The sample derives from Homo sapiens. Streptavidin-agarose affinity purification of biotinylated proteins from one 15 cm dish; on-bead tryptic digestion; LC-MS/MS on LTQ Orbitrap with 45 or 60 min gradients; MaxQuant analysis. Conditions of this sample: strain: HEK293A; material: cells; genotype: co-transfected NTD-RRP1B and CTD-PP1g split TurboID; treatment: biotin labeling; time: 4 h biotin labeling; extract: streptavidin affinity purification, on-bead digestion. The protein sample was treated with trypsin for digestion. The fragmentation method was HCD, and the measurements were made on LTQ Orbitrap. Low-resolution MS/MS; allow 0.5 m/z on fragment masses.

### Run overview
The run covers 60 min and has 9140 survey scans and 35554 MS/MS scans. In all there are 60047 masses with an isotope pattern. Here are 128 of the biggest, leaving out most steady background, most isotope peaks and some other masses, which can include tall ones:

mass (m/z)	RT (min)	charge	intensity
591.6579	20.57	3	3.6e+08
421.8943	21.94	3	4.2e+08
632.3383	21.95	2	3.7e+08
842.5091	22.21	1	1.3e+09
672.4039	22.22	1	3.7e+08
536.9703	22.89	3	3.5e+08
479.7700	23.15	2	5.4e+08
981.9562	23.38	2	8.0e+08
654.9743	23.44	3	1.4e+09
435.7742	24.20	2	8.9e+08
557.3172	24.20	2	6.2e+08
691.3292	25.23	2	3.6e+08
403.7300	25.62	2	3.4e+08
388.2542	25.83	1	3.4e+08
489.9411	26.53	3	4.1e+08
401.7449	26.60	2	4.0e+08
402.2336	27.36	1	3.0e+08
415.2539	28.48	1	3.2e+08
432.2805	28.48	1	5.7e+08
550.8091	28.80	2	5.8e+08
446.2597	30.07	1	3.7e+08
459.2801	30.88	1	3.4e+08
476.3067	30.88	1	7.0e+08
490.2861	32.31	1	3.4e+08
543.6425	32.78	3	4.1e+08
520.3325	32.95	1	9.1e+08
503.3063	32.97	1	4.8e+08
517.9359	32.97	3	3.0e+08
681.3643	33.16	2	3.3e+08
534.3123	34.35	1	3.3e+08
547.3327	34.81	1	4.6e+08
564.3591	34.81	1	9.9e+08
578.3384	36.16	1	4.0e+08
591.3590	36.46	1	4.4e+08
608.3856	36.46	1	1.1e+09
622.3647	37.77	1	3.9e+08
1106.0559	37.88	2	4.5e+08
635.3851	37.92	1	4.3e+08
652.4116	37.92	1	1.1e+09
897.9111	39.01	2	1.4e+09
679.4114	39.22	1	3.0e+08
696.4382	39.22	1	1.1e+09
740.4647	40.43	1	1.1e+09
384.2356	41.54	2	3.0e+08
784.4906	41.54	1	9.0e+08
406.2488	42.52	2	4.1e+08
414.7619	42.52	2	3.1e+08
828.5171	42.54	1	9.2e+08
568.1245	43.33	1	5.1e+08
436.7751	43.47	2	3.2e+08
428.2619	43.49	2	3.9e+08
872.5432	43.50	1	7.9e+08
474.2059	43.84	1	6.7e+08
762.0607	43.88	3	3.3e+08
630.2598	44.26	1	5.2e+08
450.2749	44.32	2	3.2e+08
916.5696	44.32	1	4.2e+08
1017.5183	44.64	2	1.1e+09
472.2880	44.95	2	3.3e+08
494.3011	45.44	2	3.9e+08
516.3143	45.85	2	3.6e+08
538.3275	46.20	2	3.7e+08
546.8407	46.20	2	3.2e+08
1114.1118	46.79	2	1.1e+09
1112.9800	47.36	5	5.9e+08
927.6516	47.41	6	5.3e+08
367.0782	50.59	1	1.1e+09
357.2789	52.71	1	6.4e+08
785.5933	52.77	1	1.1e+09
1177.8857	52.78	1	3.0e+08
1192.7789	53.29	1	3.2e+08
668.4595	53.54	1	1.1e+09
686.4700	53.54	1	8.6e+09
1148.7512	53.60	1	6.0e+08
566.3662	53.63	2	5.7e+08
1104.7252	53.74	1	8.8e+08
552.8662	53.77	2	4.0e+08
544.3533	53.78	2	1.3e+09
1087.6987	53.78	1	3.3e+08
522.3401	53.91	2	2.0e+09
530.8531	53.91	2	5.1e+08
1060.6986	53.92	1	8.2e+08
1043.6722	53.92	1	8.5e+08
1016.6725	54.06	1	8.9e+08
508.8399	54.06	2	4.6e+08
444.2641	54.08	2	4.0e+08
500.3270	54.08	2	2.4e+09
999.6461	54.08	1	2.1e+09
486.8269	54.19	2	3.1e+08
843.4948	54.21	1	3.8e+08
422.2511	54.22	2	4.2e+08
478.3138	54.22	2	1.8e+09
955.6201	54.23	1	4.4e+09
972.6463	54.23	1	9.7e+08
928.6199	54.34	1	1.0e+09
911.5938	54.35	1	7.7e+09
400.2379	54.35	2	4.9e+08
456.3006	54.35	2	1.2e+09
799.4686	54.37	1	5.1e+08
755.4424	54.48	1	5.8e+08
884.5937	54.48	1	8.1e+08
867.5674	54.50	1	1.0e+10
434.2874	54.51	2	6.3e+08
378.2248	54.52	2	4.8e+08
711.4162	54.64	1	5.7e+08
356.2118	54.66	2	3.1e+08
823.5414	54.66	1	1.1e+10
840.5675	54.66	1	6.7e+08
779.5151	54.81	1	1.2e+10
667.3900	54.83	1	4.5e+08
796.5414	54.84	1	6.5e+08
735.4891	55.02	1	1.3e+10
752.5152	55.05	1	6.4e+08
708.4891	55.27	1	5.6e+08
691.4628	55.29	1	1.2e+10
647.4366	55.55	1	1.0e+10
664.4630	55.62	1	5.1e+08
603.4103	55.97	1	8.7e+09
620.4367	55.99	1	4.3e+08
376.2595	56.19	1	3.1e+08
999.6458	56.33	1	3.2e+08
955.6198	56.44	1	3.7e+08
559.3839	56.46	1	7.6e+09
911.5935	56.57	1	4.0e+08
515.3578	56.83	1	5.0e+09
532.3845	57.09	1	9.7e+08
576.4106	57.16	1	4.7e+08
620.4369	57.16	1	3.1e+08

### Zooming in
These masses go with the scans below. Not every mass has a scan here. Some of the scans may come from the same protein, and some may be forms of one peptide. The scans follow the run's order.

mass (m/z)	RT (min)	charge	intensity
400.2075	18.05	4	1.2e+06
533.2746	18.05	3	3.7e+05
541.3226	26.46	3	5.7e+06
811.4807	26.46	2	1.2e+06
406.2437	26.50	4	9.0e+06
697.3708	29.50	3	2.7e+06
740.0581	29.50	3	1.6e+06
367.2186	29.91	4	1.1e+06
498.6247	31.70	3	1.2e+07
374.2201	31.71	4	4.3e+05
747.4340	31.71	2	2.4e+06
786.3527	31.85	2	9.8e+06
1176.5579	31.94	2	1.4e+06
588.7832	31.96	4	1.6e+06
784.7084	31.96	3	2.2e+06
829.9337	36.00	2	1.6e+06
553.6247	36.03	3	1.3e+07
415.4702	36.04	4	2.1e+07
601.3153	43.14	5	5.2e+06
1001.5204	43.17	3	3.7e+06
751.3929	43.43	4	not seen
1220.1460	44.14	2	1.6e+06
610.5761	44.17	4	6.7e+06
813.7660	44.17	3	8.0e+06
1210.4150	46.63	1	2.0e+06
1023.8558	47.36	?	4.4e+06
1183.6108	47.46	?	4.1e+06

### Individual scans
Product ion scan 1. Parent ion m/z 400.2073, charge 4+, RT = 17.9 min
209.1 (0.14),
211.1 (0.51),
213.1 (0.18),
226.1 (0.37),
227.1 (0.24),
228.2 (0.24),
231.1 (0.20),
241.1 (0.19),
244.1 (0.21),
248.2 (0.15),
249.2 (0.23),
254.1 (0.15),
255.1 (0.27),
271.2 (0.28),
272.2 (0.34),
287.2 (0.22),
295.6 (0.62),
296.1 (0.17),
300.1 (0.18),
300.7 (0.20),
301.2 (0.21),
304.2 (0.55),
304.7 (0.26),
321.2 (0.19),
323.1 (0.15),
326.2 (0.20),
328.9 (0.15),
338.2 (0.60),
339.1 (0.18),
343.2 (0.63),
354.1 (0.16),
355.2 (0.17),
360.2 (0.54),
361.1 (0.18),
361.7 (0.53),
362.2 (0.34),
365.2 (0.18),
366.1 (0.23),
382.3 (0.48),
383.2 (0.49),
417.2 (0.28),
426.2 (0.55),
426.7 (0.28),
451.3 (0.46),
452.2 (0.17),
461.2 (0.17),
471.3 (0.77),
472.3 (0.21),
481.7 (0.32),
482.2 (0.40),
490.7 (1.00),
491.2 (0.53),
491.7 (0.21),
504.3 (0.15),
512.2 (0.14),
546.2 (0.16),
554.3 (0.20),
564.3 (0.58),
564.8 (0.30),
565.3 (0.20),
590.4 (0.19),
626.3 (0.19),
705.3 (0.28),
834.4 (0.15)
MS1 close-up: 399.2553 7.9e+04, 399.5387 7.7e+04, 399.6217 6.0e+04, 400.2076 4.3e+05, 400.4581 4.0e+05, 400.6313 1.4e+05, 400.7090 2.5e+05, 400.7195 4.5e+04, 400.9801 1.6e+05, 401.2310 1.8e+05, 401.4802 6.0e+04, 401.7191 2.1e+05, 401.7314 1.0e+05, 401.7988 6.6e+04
Peptide: ARDKFEEDRIYR - 99%
Protein: Acetyl-CoA carboxylase 1 (ACACA, Q13085)
Ions assigned:
* 228.2 = b2+
* 321.2 = y2-NH3+
* 326.2 = b3-NH3+
* 338.2 = y2+
* 343.2 = b3+
* 426.2 = y6++
* 451.3 = y3+
* 452.2 = y3+ M+1
* 471.3 = b4+
* 472.3 = b4+ M+1
* 490.7 = y7++
* 564.3 = y8++
* 590.4 = y4-NH3+ or a5+
* 705.3 = y5-NH3+

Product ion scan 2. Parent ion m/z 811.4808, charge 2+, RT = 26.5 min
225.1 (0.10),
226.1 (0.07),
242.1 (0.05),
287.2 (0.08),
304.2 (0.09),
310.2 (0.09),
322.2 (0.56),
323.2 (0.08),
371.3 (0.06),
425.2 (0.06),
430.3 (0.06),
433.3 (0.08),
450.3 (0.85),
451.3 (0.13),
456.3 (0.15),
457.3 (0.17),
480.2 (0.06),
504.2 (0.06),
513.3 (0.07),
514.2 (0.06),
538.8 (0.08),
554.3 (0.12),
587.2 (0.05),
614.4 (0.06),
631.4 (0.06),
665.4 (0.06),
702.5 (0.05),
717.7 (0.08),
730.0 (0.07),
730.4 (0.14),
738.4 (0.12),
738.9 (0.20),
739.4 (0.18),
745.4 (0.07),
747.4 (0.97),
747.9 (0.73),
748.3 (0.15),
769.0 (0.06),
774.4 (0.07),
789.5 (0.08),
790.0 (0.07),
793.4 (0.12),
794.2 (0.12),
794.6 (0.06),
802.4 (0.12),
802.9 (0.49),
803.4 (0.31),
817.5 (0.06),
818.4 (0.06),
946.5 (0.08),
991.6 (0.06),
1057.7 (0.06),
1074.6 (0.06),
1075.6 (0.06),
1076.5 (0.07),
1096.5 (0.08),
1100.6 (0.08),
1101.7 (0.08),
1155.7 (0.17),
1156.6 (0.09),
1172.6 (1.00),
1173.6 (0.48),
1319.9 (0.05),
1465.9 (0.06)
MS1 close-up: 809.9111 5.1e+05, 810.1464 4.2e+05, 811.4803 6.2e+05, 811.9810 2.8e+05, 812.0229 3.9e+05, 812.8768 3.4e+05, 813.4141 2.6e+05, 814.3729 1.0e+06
Peptide: RLTFLVAQKDFRK - 99%
Protein: Acetyl-CoA carboxylase 1 (ACACA, Q13085)
Ions assigned:
* 242.1 = a2+
* 371.3 = b3+
* 433.3 = y3-NH3+
* 450.3 = y3+
* 451.3 = y3+ M+1
* 614.4 = b5-NH3+
* 631.4 = b5+
* 702.5 = a6+
* 730.4 = b6+
* 738.4 = b12++
* 802.9 = prec-H2O++
* 991.6 = y8+
* 1057.7 = b9+
* 1155.7 = b10-NH3+
* 1156.6 = b10-NH3+ M+1
* 1172.6 = b10+
* 1173.6 = b10+ M+1
* 1319.9 = b11+
* 1465.9 = y12+

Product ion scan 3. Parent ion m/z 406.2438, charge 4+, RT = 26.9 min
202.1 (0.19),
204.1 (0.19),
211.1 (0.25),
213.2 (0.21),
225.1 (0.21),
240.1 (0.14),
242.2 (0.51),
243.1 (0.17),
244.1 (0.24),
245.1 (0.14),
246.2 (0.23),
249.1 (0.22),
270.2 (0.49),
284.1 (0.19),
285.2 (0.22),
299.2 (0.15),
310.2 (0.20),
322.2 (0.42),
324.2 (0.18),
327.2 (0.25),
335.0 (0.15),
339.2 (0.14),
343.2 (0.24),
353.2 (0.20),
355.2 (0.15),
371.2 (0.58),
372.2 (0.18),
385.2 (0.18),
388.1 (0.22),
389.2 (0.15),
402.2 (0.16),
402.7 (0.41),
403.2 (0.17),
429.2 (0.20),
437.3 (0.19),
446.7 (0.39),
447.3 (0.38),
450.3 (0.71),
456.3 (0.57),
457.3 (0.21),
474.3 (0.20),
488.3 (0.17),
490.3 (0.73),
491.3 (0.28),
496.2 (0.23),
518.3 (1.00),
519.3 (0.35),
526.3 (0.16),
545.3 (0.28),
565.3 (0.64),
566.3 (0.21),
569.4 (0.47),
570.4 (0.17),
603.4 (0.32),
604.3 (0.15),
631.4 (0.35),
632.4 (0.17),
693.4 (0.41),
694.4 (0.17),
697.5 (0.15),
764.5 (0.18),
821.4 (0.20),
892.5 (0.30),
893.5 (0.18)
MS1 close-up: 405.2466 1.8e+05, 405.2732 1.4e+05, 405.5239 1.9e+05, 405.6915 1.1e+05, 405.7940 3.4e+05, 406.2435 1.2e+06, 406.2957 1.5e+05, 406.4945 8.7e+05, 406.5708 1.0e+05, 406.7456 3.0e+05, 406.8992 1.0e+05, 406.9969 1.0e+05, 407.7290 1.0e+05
The same neutral mass as scan 2, at another charge and at about the same time. Recurring here: that scan's b3+, b5+ and y3+.
Peptide: RLTFLVAQKDFRK - 99%
Protein: Acetyl-CoA carboxylase 1 (ACACA, Q13085)
Ions assigned:
* 242.2 = a2+
* 270.2 = b2+
* 285.2 = y2-H2O+
* 353.2 = b3-H2O+ or b9+++
* 371.2 = b3+
* 372.2 = b3+ M+1
* 446.7 = y7++
* 450.3 = y3+
* 456.3 = b8-H2O++
* 496.2 = y8++
* 518.3 = b4+
* 519.3 = b4+ M+1
* 565.3 = y4+
* 566.3 = y4+ M+1
* 631.4 = b5+
* 632.4 = b5+ M+1
* 693.4 = y5+
* 694.4 = y5+ M+1
* 821.4 = y6+
* 892.5 = y7+
* 893.5 = y7+ M+1

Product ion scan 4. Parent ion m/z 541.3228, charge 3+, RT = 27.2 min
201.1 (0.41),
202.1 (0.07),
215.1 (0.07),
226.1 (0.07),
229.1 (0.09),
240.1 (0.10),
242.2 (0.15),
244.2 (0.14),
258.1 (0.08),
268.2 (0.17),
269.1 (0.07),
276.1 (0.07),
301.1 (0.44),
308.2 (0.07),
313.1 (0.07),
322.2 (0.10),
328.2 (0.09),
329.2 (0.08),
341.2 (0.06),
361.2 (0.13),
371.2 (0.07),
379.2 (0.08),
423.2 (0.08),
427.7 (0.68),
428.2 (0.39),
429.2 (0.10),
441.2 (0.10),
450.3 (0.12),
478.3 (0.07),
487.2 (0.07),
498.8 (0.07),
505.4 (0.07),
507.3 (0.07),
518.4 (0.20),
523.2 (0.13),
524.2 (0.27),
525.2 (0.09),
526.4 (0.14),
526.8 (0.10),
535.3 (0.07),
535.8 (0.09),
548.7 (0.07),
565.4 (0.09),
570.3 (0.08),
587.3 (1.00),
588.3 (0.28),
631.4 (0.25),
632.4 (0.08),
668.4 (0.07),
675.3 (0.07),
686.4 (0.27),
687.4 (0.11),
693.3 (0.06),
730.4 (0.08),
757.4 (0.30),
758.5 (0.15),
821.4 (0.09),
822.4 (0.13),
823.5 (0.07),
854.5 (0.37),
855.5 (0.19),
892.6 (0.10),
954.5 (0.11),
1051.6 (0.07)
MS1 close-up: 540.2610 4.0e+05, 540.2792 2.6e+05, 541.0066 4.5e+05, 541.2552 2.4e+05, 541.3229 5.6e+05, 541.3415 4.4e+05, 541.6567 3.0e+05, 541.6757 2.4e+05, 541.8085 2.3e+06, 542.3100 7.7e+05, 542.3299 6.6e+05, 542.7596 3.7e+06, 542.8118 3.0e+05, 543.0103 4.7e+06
The same neutral mass as scan 2, at another charge. The peaks in common include scan 2's b3+, b5+, b6+ and y3+.
Peptide: RLTFLVAQKDFRK - 99%
Protein: Acetyl-CoA carboxylase 1 (ACACA, Q13085)
Ions assigned:
* 242.2 = a2+
* 371.2 = b3+
* 450.3 = y3+
* 518.4 = b4+
* 565.4 = y4+
* 587.3 = b10++
* 631.4 = b5+
* 632.4 = b5+ M+1
* 693.3 = y5+
* 730.4 = b6+
* 821.4 = y6+
* 892.6 = y7+

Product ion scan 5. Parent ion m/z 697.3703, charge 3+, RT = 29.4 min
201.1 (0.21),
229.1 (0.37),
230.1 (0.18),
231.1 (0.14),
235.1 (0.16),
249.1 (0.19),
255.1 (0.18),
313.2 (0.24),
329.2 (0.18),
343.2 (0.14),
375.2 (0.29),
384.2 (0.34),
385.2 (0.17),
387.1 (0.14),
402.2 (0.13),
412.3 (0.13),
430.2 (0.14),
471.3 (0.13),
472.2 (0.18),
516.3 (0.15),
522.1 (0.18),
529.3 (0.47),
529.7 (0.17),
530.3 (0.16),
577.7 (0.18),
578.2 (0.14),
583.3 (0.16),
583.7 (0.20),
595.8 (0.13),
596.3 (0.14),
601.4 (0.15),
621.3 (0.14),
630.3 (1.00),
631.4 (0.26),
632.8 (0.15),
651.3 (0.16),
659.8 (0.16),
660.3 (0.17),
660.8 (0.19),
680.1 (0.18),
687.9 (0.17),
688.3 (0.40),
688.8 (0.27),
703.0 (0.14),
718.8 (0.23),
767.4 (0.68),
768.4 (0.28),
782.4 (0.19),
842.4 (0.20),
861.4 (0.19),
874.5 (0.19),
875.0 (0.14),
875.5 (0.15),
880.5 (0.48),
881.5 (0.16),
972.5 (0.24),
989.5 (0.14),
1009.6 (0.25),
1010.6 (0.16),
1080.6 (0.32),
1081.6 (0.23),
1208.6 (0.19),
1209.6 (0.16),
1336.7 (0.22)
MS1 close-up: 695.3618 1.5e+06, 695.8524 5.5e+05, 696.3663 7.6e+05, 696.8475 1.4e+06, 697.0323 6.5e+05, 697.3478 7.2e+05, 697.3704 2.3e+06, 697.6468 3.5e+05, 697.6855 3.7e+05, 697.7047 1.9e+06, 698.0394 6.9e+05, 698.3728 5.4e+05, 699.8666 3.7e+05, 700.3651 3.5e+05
Peptide: LDNPSKVQQAELHTGSLPR - 99%
Protein: Acetyl-CoA carboxylase 1 (ACACA, Q13085)
Ions assigned:
* 201.1 = a2+
* 229.1 = b2+
* 255.1 = y2-NH3+
* 343.2 = b3+
* 384.2 = y7++
* 385.2 = y3+
* 472.2 = y4+
* 529.3 = y5+
* 630.3 = y6+
* 631.4 = y6+ M+1
* 718.8 = y13++
* 767.4 = y7+
* 768.4 = y7+ M+1
* 782.4 = y14++
* 874.5 = y16++
* 880.5 = y8+
* 881.5 = y8+ M+1
* 1009.6 = y9+
* 1080.6 = y10+
* 1208.6 = y11+
* 1209.6 = y11+ M+1
* 1336.7 = y12+

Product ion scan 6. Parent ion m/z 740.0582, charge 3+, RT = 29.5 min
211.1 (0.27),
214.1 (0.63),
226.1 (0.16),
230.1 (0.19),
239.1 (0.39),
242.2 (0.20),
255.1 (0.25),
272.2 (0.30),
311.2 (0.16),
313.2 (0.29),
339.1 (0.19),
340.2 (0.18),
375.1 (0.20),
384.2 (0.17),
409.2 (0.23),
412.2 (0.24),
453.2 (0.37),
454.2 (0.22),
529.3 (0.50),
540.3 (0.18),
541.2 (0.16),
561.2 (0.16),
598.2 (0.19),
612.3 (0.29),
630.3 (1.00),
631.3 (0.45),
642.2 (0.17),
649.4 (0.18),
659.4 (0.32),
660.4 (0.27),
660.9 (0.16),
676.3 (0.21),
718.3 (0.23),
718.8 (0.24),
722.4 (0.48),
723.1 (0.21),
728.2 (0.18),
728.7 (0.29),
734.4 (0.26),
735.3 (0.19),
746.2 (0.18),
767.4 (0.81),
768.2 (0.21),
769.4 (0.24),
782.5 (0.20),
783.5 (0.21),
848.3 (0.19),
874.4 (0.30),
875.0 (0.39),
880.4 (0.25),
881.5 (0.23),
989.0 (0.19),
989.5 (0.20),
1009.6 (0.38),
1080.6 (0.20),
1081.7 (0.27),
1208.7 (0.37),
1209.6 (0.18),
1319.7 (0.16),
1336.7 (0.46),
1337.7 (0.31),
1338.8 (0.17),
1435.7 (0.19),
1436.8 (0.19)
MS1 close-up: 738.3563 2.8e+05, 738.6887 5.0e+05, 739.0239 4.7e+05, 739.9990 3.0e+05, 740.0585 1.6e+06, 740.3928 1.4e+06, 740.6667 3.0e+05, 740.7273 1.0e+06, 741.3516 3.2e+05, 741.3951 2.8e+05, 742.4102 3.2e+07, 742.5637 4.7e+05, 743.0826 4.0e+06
Compared with scan 5, the neutral mass is about 128.06 Da heavier. The two peak together, so the shorter may have broken off the longer in the ion source. Shared peaks include that scan's y8+, y9+, y10+, y11+, y12+, y13++, y14++ and y16++.
Peptide: QLDNPSKVQQAELHTGSLPR - 99%
Protein: Acetyl-CoA carboxylase 1 (ACACA, Q13085)
Ions assigned:
* 214.1 = a2+
* 242.2 = b2+
* 255.1 = y2-NH3+
* 272.2 = y2+
* 339.1 = b3-H2O+
* 384.2 = y7++
* 453.2 = b4-H2O+
* 529.3 = y5+
* 540.3 = a5+
* 612.3 = y6-H2O+ or b17+++
* 630.3 = y6+
* 631.3 = y6+ M+1
* 660.9 = b12-H2O++
* 718.8 = y13++
* 734.4 = prec-H2O+++
* 767.4 = y7+
* 768.2 = y7+ M+1
* 782.5 = y14++
* 783.5 = b7+
* 875.0 = y16++
* 880.4 = y8+
* 989.0 = y18++
* 1009.6 = y9+
* 1080.6 = y10+
* 1208.7 = y11+
* 1319.7 = y12-NH3+
* 1336.7 = y12+
* 1337.7 = y12+ M+1
* 1435.7 = y13+
* 1436.8 = y13+ M+1

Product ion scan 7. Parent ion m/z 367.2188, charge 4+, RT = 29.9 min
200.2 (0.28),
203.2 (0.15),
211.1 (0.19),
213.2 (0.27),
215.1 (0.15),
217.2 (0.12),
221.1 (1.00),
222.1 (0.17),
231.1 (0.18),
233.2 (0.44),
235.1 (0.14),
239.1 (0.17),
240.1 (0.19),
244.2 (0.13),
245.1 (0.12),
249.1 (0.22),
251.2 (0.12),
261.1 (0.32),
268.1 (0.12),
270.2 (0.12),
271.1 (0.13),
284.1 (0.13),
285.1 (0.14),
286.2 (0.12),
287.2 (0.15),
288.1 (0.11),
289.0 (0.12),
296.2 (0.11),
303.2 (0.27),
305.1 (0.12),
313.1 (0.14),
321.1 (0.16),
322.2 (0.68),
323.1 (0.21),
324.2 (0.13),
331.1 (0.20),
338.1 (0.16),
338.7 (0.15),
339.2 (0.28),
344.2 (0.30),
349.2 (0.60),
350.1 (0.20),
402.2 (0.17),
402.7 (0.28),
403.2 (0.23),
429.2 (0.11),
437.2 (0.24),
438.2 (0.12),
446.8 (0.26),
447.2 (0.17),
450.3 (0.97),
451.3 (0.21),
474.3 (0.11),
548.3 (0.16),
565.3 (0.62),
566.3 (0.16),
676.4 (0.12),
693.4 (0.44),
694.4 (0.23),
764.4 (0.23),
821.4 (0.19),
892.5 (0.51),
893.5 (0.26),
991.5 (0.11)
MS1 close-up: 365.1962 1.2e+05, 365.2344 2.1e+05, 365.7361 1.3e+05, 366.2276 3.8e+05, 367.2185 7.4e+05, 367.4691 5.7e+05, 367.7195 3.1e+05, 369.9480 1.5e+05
Relative to scan 3, the neutral mass is about 156.10 Da lighter. The peaks in common include that scan's y3+, y4+, y5+, y6+, y7+ and y7++. Moved by the same mass: that scan's b3+ to 215.1 (b2+ here).
Peptide: LTFLVAQKDFRK - 99%
Protein: Acetyl-CoA carboxylase 1 (ACACA, Q13085)
Ions assigned:
* 215.1 = b2+
* 303.2 = y2+
* 344.2 = b3-H2O+
* 446.8 = y7++
* 450.3 = y3+
* 565.3 = y4+
* 566.3 = y4+ M+1
* 676.4 = y5-NH3+
* 693.4 = y5+
* 694.4 = y5+ M+1
* 821.4 = y6+
* 892.5 = y7+
* 893.5 = y7+ M+1
* 991.5 = y8+

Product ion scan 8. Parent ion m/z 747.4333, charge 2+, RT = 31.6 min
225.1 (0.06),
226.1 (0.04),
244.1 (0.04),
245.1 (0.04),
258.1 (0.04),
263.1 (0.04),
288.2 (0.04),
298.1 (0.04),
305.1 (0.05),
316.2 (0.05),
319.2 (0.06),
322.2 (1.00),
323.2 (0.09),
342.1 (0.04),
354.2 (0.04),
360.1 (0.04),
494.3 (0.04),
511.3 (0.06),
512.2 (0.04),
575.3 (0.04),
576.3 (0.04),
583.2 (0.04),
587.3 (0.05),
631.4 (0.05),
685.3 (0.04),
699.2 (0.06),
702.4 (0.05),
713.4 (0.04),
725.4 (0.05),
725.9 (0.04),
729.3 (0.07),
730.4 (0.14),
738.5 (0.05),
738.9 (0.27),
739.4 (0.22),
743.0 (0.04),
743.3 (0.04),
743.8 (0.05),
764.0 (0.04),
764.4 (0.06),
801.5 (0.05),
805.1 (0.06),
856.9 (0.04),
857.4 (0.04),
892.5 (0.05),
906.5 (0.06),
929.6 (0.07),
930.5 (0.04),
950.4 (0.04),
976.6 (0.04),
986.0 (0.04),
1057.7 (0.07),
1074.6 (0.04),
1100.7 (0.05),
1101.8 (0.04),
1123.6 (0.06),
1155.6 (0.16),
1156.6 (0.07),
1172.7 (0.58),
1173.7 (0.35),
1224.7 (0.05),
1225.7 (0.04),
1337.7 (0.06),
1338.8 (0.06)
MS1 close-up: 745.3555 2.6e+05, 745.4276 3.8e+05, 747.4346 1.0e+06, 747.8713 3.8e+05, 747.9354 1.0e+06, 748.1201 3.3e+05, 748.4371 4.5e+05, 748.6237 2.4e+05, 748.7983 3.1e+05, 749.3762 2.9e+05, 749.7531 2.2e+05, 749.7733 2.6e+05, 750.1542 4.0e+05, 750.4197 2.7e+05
Against scan 3, this peptide measures about 128.09 Da lighter. Shared peaks include that scan's b5+. Shifted by that mass: that scan's y3+ to 322.2 (y2+ here), y7+ to 764.4 (y6+ here).
Peptide: RLTFLVAQKDFR - 99%
Protein: Acetyl-CoA carboxylase 1 (ACACA, Q13085)
Ions assigned:
* 305.1 = y2-NH3+
* 322.2 = y2+
* 354.2 = b3-NH3+
* 631.4 = b5+
* 702.4 = a6+
* 713.4 = b6-NH3+
* 730.4 = b6+
* 738.5 = prec-H2O++
* 764.4 = y6+
* 801.5 = b7+
* 929.6 = b8+
* 930.5 = b8+ M+1
* 976.6 = y8+
* 1057.7 = b9+
* 1123.6 = y9+
* 1155.6 = b10-NH3+
* 1156.6 = b10-NH3+ M+1
* 1172.7 = b10+
* 1173.7 = b10+ M+1
* 1224.7 = y10+
* 1225.7 = y10+ M+1
* 1337.7 = y11+
* 1338.8 = y11+ M+1

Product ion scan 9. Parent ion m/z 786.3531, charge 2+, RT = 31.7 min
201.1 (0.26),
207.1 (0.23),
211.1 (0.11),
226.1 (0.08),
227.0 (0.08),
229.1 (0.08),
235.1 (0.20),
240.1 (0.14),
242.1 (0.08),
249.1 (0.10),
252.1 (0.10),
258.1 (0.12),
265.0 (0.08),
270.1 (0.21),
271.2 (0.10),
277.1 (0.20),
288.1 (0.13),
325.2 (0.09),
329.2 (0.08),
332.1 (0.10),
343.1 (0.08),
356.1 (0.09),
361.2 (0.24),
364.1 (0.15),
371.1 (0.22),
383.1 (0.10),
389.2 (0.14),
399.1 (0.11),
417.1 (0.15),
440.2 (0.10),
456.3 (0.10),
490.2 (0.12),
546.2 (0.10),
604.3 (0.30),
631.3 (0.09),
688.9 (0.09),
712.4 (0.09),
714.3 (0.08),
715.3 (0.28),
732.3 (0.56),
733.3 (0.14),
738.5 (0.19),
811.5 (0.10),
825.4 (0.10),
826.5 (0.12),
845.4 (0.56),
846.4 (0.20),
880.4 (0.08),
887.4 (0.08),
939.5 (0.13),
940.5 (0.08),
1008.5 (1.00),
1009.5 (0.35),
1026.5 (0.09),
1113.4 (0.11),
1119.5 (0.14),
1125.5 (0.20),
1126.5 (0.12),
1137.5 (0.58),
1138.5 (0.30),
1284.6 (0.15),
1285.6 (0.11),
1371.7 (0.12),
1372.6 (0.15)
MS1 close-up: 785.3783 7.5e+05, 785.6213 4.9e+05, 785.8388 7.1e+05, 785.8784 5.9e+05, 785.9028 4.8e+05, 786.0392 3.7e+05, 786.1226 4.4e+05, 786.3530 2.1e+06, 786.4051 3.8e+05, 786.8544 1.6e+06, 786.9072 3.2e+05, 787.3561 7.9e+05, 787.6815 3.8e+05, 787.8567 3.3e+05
Peptide: EASFEYLQNEGER - 99%
Protein: Acetyl-CoA carboxylase 1 (ACACA, Q13085) (or a close relative)
Ions assigned:
* 201.1 = b2+
* 270.1 = b3-H2O+
* 288.1 = b3+
* 343.1 = y3-H2O+
* 361.2 = y3+
* 417.1 = b4-H2O+
* 490.2 = y4+
* 546.2 = b5-H2O+
* 604.3 = y5+
* 714.3 = y6-H2O+
* 715.3 = y6-NH3+
* 732.3 = y6+
* 733.3 = y6+ M+1
* 845.4 = y7+
* 846.4 = y7+ M+1
* 1008.5 = y8+
* 1009.5 = y8+ M+1
* 1119.5 = y9-H2O+
* 1137.5 = y9+
* 1138.5 = y9+ M+1
* 1284.6 = y10+
* 1285.6 = y10+ M+1
* 1371.7 = y11+

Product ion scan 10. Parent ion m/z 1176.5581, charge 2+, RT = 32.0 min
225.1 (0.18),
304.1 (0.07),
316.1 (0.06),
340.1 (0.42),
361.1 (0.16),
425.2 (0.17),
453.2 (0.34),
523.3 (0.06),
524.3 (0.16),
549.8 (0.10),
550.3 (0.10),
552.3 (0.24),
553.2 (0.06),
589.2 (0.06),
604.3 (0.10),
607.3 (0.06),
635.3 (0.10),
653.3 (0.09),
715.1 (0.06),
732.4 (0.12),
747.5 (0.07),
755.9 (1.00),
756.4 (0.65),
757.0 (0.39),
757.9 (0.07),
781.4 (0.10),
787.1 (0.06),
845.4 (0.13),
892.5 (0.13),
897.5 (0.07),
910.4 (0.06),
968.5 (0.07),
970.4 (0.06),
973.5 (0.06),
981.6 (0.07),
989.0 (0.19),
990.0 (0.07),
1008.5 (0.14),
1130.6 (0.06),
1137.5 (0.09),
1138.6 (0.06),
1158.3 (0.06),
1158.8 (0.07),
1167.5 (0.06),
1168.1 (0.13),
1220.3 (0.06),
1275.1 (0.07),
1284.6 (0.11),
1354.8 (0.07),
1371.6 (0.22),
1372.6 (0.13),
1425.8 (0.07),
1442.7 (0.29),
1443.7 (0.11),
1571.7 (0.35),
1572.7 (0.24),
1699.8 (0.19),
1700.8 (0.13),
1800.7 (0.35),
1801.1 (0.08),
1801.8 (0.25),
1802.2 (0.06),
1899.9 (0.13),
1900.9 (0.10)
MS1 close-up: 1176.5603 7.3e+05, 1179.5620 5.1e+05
Relative to scan 9, this peptide measures about 780.41 Da heavier. Recurring here: scan 9's y3+, y5+, y6+, y7+, y8+, y9+, y10+ and y11+. Shifted by that mass: scan 9's b2+ to 981.6 (b9+ here).
Peptide: HSDLVTKEASFEYLQNEGER - 99%
Protein: Acetyl-CoA carboxylase 1 (ACACA, Q13085)
Ions assigned:
* 225.1 = b2+
* 304.1 = y2+
* 340.1 = b3+
* 361.1 = y3+
* 425.2 = a4+
* 453.2 = b4+
* 524.3 = a5+
* 552.3 = b5+
* 553.2 = b5+ M+1
* 604.3 = y5+
* 635.3 = b6-H2O+
* 653.3 = b6+
* 732.4 = y6+
* 781.4 = b7+
* 845.4 = y7+
* 892.5 = b8-H2O+
* 910.4 = b8+
* 981.6 = b9+
* 1008.5 = y8+
* 1137.5 = y9+
* 1138.6 = y9+ M+1
* 1167.5 = prec-H2O++
* 1284.6 = y10+
* 1371.6 = y11+
* 1372.6 = y11+ M+1
* 1442.7 = y12+
* 1443.7 = y12+ M+1
* 1571.7 = y13+
* 1572.7 = y13+ M+1
* 1699.8 = y14+
* 1700.8 = y14+ M+1
* 1800.7 = y15+
* 1899.9 = y16+
* 1900.9 = y16+ M+1

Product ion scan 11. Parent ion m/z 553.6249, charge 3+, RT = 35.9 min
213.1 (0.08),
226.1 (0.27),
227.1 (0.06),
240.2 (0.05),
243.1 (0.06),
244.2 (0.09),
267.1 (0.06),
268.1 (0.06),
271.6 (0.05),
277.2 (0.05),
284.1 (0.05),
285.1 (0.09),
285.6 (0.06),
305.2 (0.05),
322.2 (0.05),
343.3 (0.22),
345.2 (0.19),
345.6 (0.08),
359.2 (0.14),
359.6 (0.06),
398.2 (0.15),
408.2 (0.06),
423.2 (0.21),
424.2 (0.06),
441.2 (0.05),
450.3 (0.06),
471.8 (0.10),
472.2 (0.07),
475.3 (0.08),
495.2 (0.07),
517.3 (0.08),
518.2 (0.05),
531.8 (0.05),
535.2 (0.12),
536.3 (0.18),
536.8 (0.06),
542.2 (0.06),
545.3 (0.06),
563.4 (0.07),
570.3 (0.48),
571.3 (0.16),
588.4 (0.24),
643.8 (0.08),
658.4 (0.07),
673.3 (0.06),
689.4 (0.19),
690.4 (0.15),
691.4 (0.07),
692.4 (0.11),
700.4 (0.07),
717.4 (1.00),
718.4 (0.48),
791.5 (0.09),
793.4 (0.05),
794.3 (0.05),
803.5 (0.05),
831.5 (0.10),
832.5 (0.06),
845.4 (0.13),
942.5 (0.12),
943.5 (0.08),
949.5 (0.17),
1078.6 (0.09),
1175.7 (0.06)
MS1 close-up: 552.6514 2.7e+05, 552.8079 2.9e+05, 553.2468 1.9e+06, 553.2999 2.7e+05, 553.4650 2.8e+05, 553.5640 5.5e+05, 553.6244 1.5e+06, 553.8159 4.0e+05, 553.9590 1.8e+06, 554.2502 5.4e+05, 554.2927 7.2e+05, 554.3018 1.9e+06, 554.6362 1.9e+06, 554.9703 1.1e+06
Peptide: FHREFPKFFTFR - 99%
Protein: Acetyl-CoA carboxylase 1 (ACACA, Q13085)
Ions assigned:
* 267.1 = b2-H2O+
* 285.1 = b2+
* 305.2 = y2-NH3+
* 322.2 = y2+
* 359.2 = b5++ or y5++
* 441.2 = b3+
* 471.8 = b7++ or y7++
* 536.3 = b8-H2O++ or y8-H2O++
* 542.2 = a4+
* 570.3 = y4+ or b4+
* 689.4 = a5+
* 717.4 = y5+ or b5+
* 845.4 = y6+
* 942.5 = y7+ or b7+

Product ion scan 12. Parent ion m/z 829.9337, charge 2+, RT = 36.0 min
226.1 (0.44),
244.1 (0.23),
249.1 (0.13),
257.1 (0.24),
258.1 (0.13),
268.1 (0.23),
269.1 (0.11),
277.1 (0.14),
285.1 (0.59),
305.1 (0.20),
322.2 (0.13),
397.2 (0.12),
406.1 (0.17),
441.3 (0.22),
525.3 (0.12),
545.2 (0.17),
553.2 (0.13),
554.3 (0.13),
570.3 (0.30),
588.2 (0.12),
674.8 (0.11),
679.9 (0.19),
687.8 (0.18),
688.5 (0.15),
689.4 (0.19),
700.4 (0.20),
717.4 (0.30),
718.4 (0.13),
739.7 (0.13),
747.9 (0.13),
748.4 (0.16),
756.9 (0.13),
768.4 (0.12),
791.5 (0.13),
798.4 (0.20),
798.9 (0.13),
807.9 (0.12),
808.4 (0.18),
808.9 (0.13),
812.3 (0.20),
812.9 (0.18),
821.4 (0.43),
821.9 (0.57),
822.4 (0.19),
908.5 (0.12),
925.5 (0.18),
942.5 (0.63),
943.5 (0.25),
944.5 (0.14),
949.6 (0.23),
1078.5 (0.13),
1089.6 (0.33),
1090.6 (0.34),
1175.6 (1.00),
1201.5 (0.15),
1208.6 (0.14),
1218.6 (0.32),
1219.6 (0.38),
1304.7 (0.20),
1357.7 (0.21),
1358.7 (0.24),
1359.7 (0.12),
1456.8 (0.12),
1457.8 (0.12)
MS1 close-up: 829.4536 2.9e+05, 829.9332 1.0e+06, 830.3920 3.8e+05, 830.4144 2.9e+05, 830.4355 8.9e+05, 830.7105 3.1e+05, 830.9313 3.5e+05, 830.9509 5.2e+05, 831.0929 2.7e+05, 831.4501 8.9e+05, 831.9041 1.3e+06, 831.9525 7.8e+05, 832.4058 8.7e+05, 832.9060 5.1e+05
The same neutral mass as scan 11, in a different charge state and at about the same time. Recurring here: that scan's b2+, b3+ and y2+.
Peptide: FHREFPKFFTFR - 99%
Protein: Acetyl-CoA carboxylase 1 (ACACA, Q13085)
Ions assigned:
* 257.1 = a2+
* 285.1 = b2+
* 305.1 = y2-NH3+
* 322.2 = y2+
* 441.3 = b3+
* 545.2 = y8++ or b8++
* 553.2 = b4-NH3+ or y4-NH3+
* 570.3 = y4+ or b4+
* 687.8 = y10++
* 689.4 = a5+
* 700.4 = b5-NH3+ or y5-NH3+
* 717.4 = y5+ or b5+
* 925.5 = b7-NH3+ or y7-NH3+
* 942.5 = y7+
* 943.5 = y7+ M+1
* 1089.6 = y8+
* 1208.6 = a9+
* 1218.6 = y9+
* 1219.6 = b9-NH3+
* 1357.7 = y10-NH3+

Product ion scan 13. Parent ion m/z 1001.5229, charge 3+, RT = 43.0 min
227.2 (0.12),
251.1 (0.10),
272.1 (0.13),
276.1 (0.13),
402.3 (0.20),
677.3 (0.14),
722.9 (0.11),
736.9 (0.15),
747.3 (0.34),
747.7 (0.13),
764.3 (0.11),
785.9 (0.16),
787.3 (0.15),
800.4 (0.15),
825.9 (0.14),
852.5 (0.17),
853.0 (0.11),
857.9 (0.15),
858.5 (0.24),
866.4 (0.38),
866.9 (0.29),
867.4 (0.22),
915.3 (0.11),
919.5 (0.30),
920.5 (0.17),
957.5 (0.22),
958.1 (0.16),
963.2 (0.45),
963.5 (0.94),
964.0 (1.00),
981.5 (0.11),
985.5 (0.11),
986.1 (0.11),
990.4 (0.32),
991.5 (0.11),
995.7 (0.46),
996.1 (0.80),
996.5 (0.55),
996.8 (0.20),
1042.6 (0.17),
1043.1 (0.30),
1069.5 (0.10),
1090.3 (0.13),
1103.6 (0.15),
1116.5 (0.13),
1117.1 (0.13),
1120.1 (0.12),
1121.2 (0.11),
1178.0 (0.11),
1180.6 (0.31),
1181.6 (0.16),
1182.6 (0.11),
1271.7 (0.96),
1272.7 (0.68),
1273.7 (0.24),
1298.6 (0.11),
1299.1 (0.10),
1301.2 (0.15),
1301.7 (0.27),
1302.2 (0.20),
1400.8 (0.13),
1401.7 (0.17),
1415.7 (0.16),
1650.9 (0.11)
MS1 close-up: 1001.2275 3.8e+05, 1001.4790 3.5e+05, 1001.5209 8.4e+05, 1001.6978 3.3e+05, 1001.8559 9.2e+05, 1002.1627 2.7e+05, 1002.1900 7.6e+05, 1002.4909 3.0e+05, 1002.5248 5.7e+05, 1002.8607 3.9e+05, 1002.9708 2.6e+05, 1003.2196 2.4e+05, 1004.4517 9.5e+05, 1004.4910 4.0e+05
Peptide: DKFEEDRIYRHLEPALAFQLELNR - 99%
Protein: Acetyl-CoA carboxylase 1 (ACACA, Q13085)
Ions assigned:
* 227.2 = b2-NH3+
* 272.1 = y2-NH3+
* 402.3 = y3+
* 747.3 = y18+++ or b6-NH3+
* 764.3 = b6+
* 787.3 = b19+++
* 825.9 = y14++
* 857.9 = b13-NH3++ or b13-H2O++
* 866.4 = b13++
* 915.3 = b14++
* 919.5 = y7+
* 963.5 = y23+++
* 985.5 = y16++
* 990.4 = y8+
* 991.5 = y8+ M+1
* 995.7 = prec-H2O+++
* 1103.6 = y9+
* 1116.5 = b18++
* 1120.1 = y18++
* 1178.0 = y19++
* 1180.6 = b19++
* 1271.7 = y11+
* 1272.7 = y11+ M+1
* 1301.2 = b21++
* 1400.8 = y12+
* 1650.9 = y14+

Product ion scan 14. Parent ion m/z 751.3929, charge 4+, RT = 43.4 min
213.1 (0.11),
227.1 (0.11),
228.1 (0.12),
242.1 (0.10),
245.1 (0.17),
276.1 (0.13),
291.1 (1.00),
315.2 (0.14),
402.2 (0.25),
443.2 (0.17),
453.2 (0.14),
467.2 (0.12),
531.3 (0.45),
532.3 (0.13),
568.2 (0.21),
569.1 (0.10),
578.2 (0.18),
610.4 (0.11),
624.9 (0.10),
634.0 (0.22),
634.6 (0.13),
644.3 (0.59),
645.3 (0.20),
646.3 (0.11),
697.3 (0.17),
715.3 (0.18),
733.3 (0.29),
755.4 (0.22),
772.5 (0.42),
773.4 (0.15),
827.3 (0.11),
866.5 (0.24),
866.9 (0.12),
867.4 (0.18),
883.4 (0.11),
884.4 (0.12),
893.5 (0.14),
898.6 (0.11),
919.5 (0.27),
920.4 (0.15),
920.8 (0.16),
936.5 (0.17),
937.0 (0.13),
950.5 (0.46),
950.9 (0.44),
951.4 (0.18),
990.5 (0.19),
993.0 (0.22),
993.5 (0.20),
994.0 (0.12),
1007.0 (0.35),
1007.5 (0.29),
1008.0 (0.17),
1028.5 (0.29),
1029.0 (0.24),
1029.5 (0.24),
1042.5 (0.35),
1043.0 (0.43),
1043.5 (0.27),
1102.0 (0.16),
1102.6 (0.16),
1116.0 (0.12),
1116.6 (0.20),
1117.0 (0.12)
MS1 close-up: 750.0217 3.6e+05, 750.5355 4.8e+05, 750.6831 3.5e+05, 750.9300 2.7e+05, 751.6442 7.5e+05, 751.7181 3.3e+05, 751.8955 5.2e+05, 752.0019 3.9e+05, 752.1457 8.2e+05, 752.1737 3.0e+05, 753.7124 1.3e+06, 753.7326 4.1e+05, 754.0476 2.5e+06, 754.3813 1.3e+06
The same neutral mass as scan 13, in a different charge state and at about the same time. Shared peaks include scan 13's b13++, b18++, y3+, y7+ and y8+.
Peptide: DKFEEDRIYRHLEPALAFQLELNR - 90%
Protein: Acetyl-CoA carboxylase 1 (ACACA, Q13085)
Ions assigned:
* 227.1 = b2-NH3+
* 402.2 = y3+
* 531.3 = y4+
* 532.3 = y4+ M+1
* 644.3 = y5+
* 645.3 = y5+ M+1
* 755.4 = y6-NH3+
* 772.5 = y6+
* 773.4 = y6+ M+1
* 866.5 = b13++
* 919.5 = y7+
* 950.5 = b15++
* 990.5 = y8+
* 1007.0 = b16++
* 1042.5 = b17++ or y17++
* 1116.0 = b18++

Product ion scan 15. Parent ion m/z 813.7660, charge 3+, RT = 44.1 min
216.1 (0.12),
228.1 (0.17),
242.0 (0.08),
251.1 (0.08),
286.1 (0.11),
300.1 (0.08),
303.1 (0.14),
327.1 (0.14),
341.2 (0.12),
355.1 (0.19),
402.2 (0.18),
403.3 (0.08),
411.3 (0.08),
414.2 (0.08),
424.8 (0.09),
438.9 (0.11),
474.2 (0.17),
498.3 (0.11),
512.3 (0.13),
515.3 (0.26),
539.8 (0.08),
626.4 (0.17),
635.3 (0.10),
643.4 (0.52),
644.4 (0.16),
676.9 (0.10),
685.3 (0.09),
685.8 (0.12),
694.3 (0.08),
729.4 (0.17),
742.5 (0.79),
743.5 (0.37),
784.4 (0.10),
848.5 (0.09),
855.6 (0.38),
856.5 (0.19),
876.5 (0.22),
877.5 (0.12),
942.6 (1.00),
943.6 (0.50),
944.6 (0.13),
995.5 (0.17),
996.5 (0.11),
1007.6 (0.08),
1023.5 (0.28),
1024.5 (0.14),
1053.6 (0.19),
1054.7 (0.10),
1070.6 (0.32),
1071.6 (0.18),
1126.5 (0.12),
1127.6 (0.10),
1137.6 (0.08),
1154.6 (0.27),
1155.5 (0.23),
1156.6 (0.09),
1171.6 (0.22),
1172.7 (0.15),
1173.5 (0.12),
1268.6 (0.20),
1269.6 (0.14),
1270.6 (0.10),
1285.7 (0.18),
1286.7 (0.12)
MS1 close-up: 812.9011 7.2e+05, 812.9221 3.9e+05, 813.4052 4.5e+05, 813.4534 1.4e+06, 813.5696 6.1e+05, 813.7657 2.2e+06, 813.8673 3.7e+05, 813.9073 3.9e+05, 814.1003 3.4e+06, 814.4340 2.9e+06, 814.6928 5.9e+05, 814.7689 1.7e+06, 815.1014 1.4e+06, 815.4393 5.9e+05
Peptide: KSEREVFFMNTQSIVQLVQR - 99%
Protein: Acetyl-CoA carboxylase 1 (ACACA, Q13085)
Ions assigned:
* 216.1 = b2+
* 251.1 = b4++
* 286.1 = y2-NH3+
* 303.1 = y2+
* 327.1 = b3-H2O+
* 402.2 = y3+
* 438.9 = b7++
* 498.3 = y4-NH3+
* 512.3 = b8++
* 515.3 = y4+
* 635.3 = b10++
* 643.4 = y5+
* 644.4 = y5+ M+1
* 685.3 = b11++
* 729.4 = b6+
* 742.5 = y6+
* 743.5 = y6+ M+1
* 848.5 = a7+
* 855.6 = y7+
* 856.5 = y7+ M+1
* 876.5 = b7+
* 877.5 = b7+ M+1
* 942.6 = y8+
* 943.6 = y8+ M+1
* 995.5 = a8+
* 1023.5 = b8+
* 1024.5 = b8+ M+1
* 1053.6 = y9-NH3+
* 1054.7 = y9-NH3+ M+1
* 1070.6 = y9+
* 1071.6 = y9+ M+1
* 1126.5 = a9+
* 1154.6 = b9+
* 1155.5 = b9+ M+1
* 1171.6 = y10+
* 1172.7 = y10+ M+1
* 1268.6 = b10+
* 1269.6 = b10+ M+1
* 1285.7 = y11+
* 1286.7 = y11+ M+1

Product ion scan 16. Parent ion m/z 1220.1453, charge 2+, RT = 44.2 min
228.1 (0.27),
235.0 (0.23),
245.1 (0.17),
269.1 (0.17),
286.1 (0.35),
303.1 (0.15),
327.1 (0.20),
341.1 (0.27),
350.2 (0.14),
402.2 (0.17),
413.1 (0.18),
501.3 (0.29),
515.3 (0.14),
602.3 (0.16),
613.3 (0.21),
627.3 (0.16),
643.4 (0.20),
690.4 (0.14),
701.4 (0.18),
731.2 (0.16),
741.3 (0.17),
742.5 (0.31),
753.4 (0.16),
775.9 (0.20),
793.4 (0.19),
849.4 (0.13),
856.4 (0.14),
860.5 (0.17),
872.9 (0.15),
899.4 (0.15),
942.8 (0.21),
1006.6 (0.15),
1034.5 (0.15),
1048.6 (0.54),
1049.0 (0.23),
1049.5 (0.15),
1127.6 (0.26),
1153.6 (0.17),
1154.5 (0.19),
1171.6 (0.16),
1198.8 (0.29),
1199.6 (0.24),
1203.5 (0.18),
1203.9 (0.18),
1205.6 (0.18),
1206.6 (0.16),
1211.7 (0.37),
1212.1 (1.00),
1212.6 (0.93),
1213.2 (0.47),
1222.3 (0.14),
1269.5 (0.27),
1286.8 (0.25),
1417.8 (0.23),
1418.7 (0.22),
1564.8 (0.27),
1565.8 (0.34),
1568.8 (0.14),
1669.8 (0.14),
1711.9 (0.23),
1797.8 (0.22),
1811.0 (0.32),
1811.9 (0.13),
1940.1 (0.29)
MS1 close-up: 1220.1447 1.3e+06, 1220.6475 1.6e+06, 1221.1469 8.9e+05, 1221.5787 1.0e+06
Same neutral mass as scan 15, in a different charge state and at about the same time. The peaks in common include scan 15's b9+, y2+, y3+, y4+, y5+, y6+, y8+ and y10+.
Peptide: KSEREVFFMNTQSIVQLVQR - 99%
Protein: Acetyl-CoA carboxylase 1 (ACACA, Q13085)
Ions assigned:
* 286.1 = y2-NH3+
* 303.1 = y2+
* 327.1 = b3-H2O+
* 402.2 = y3+
* 501.3 = b4+
* 515.3 = y4+
* 602.3 = a5+
* 613.3 = b5-NH3+
* 643.4 = y5+
* 701.4 = a6+
* 742.5 = y6+
* 942.8 = y8+
* 1006.6 = b8-NH3+
* 1153.6 = y10-H2O+
* 1154.5 = b9+
* 1171.6 = y10+
* 1212.1 = prec-NH3++
* 1669.8 = a14+

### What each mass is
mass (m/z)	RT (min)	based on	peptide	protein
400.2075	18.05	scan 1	ARDKFEEDRIYR	ACACA
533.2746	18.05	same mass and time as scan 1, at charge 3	ARDKFEEDRIYR	ACACA
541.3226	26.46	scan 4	RLTFLVAQKDFRK	ACACA
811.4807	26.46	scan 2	RLTFLVAQKDFRK	ACACA
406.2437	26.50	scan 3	RLTFLVAQKDFRK	ACACA
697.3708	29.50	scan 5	LDNPSKVQQAELHTGSLPR	ACACA
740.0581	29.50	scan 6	QLDNPSKVQQAELHTGSLPR	ACACA
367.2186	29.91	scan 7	LTFLVAQKDFRK	ACACA
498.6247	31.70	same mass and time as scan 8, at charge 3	RLTFLVAQKDFR	ACACA
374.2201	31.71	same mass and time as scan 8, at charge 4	RLTFLVAQKDFR	ACACA
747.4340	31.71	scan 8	RLTFLVAQKDFR	ACACA
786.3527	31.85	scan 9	EASFEYLQNEGER	ACACA (or a close relative)
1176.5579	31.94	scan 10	HSDLVTKEASFEYLQNEGER	ACACA
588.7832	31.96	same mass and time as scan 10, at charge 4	HSDLVTKEASFEYLQNEGER	ACACA
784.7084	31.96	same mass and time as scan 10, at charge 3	HSDLVTKEASFEYLQNEGER	ACACA
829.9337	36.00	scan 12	FHREFPKFFTFR	ACACA
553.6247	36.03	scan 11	FHREFPKFFTFR	ACACA
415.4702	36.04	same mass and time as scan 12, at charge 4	FHREFPKFFTFR	ACACA
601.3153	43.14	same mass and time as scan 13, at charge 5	DKFEEDRIYRHLEPALAFQLELNR	ACACA
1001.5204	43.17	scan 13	DKFEEDRIYRHLEPALAFQLELNR	ACACA
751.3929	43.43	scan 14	DKFEEDRIYRHLEPALAFQLELNR	ACACA
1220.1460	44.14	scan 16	KSEREVFFMNTQSIVQLVQR	ACACA
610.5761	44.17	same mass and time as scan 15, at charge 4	KSEREVFFMNTQSIVQLVQR	ACACA
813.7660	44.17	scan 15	KSEREVFFMNTQSIVQLVQR	ACACA
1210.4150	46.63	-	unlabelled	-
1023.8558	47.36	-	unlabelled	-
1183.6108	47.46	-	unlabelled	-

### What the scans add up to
- Scans 1, 2, 3, 4, 5, 6, 7, 8, 9, 10, 11, 12, 13, 14, 15 and 16: 11 peptides of Acetyl-CoA carboxylase 1 (ACACA, Q13085). These scans cover residues 819-838, 955-974, 1326-1338, 1348-1385 and 1429-1448 of its 2346 residues. 1 of the peptides could also come from a close relative.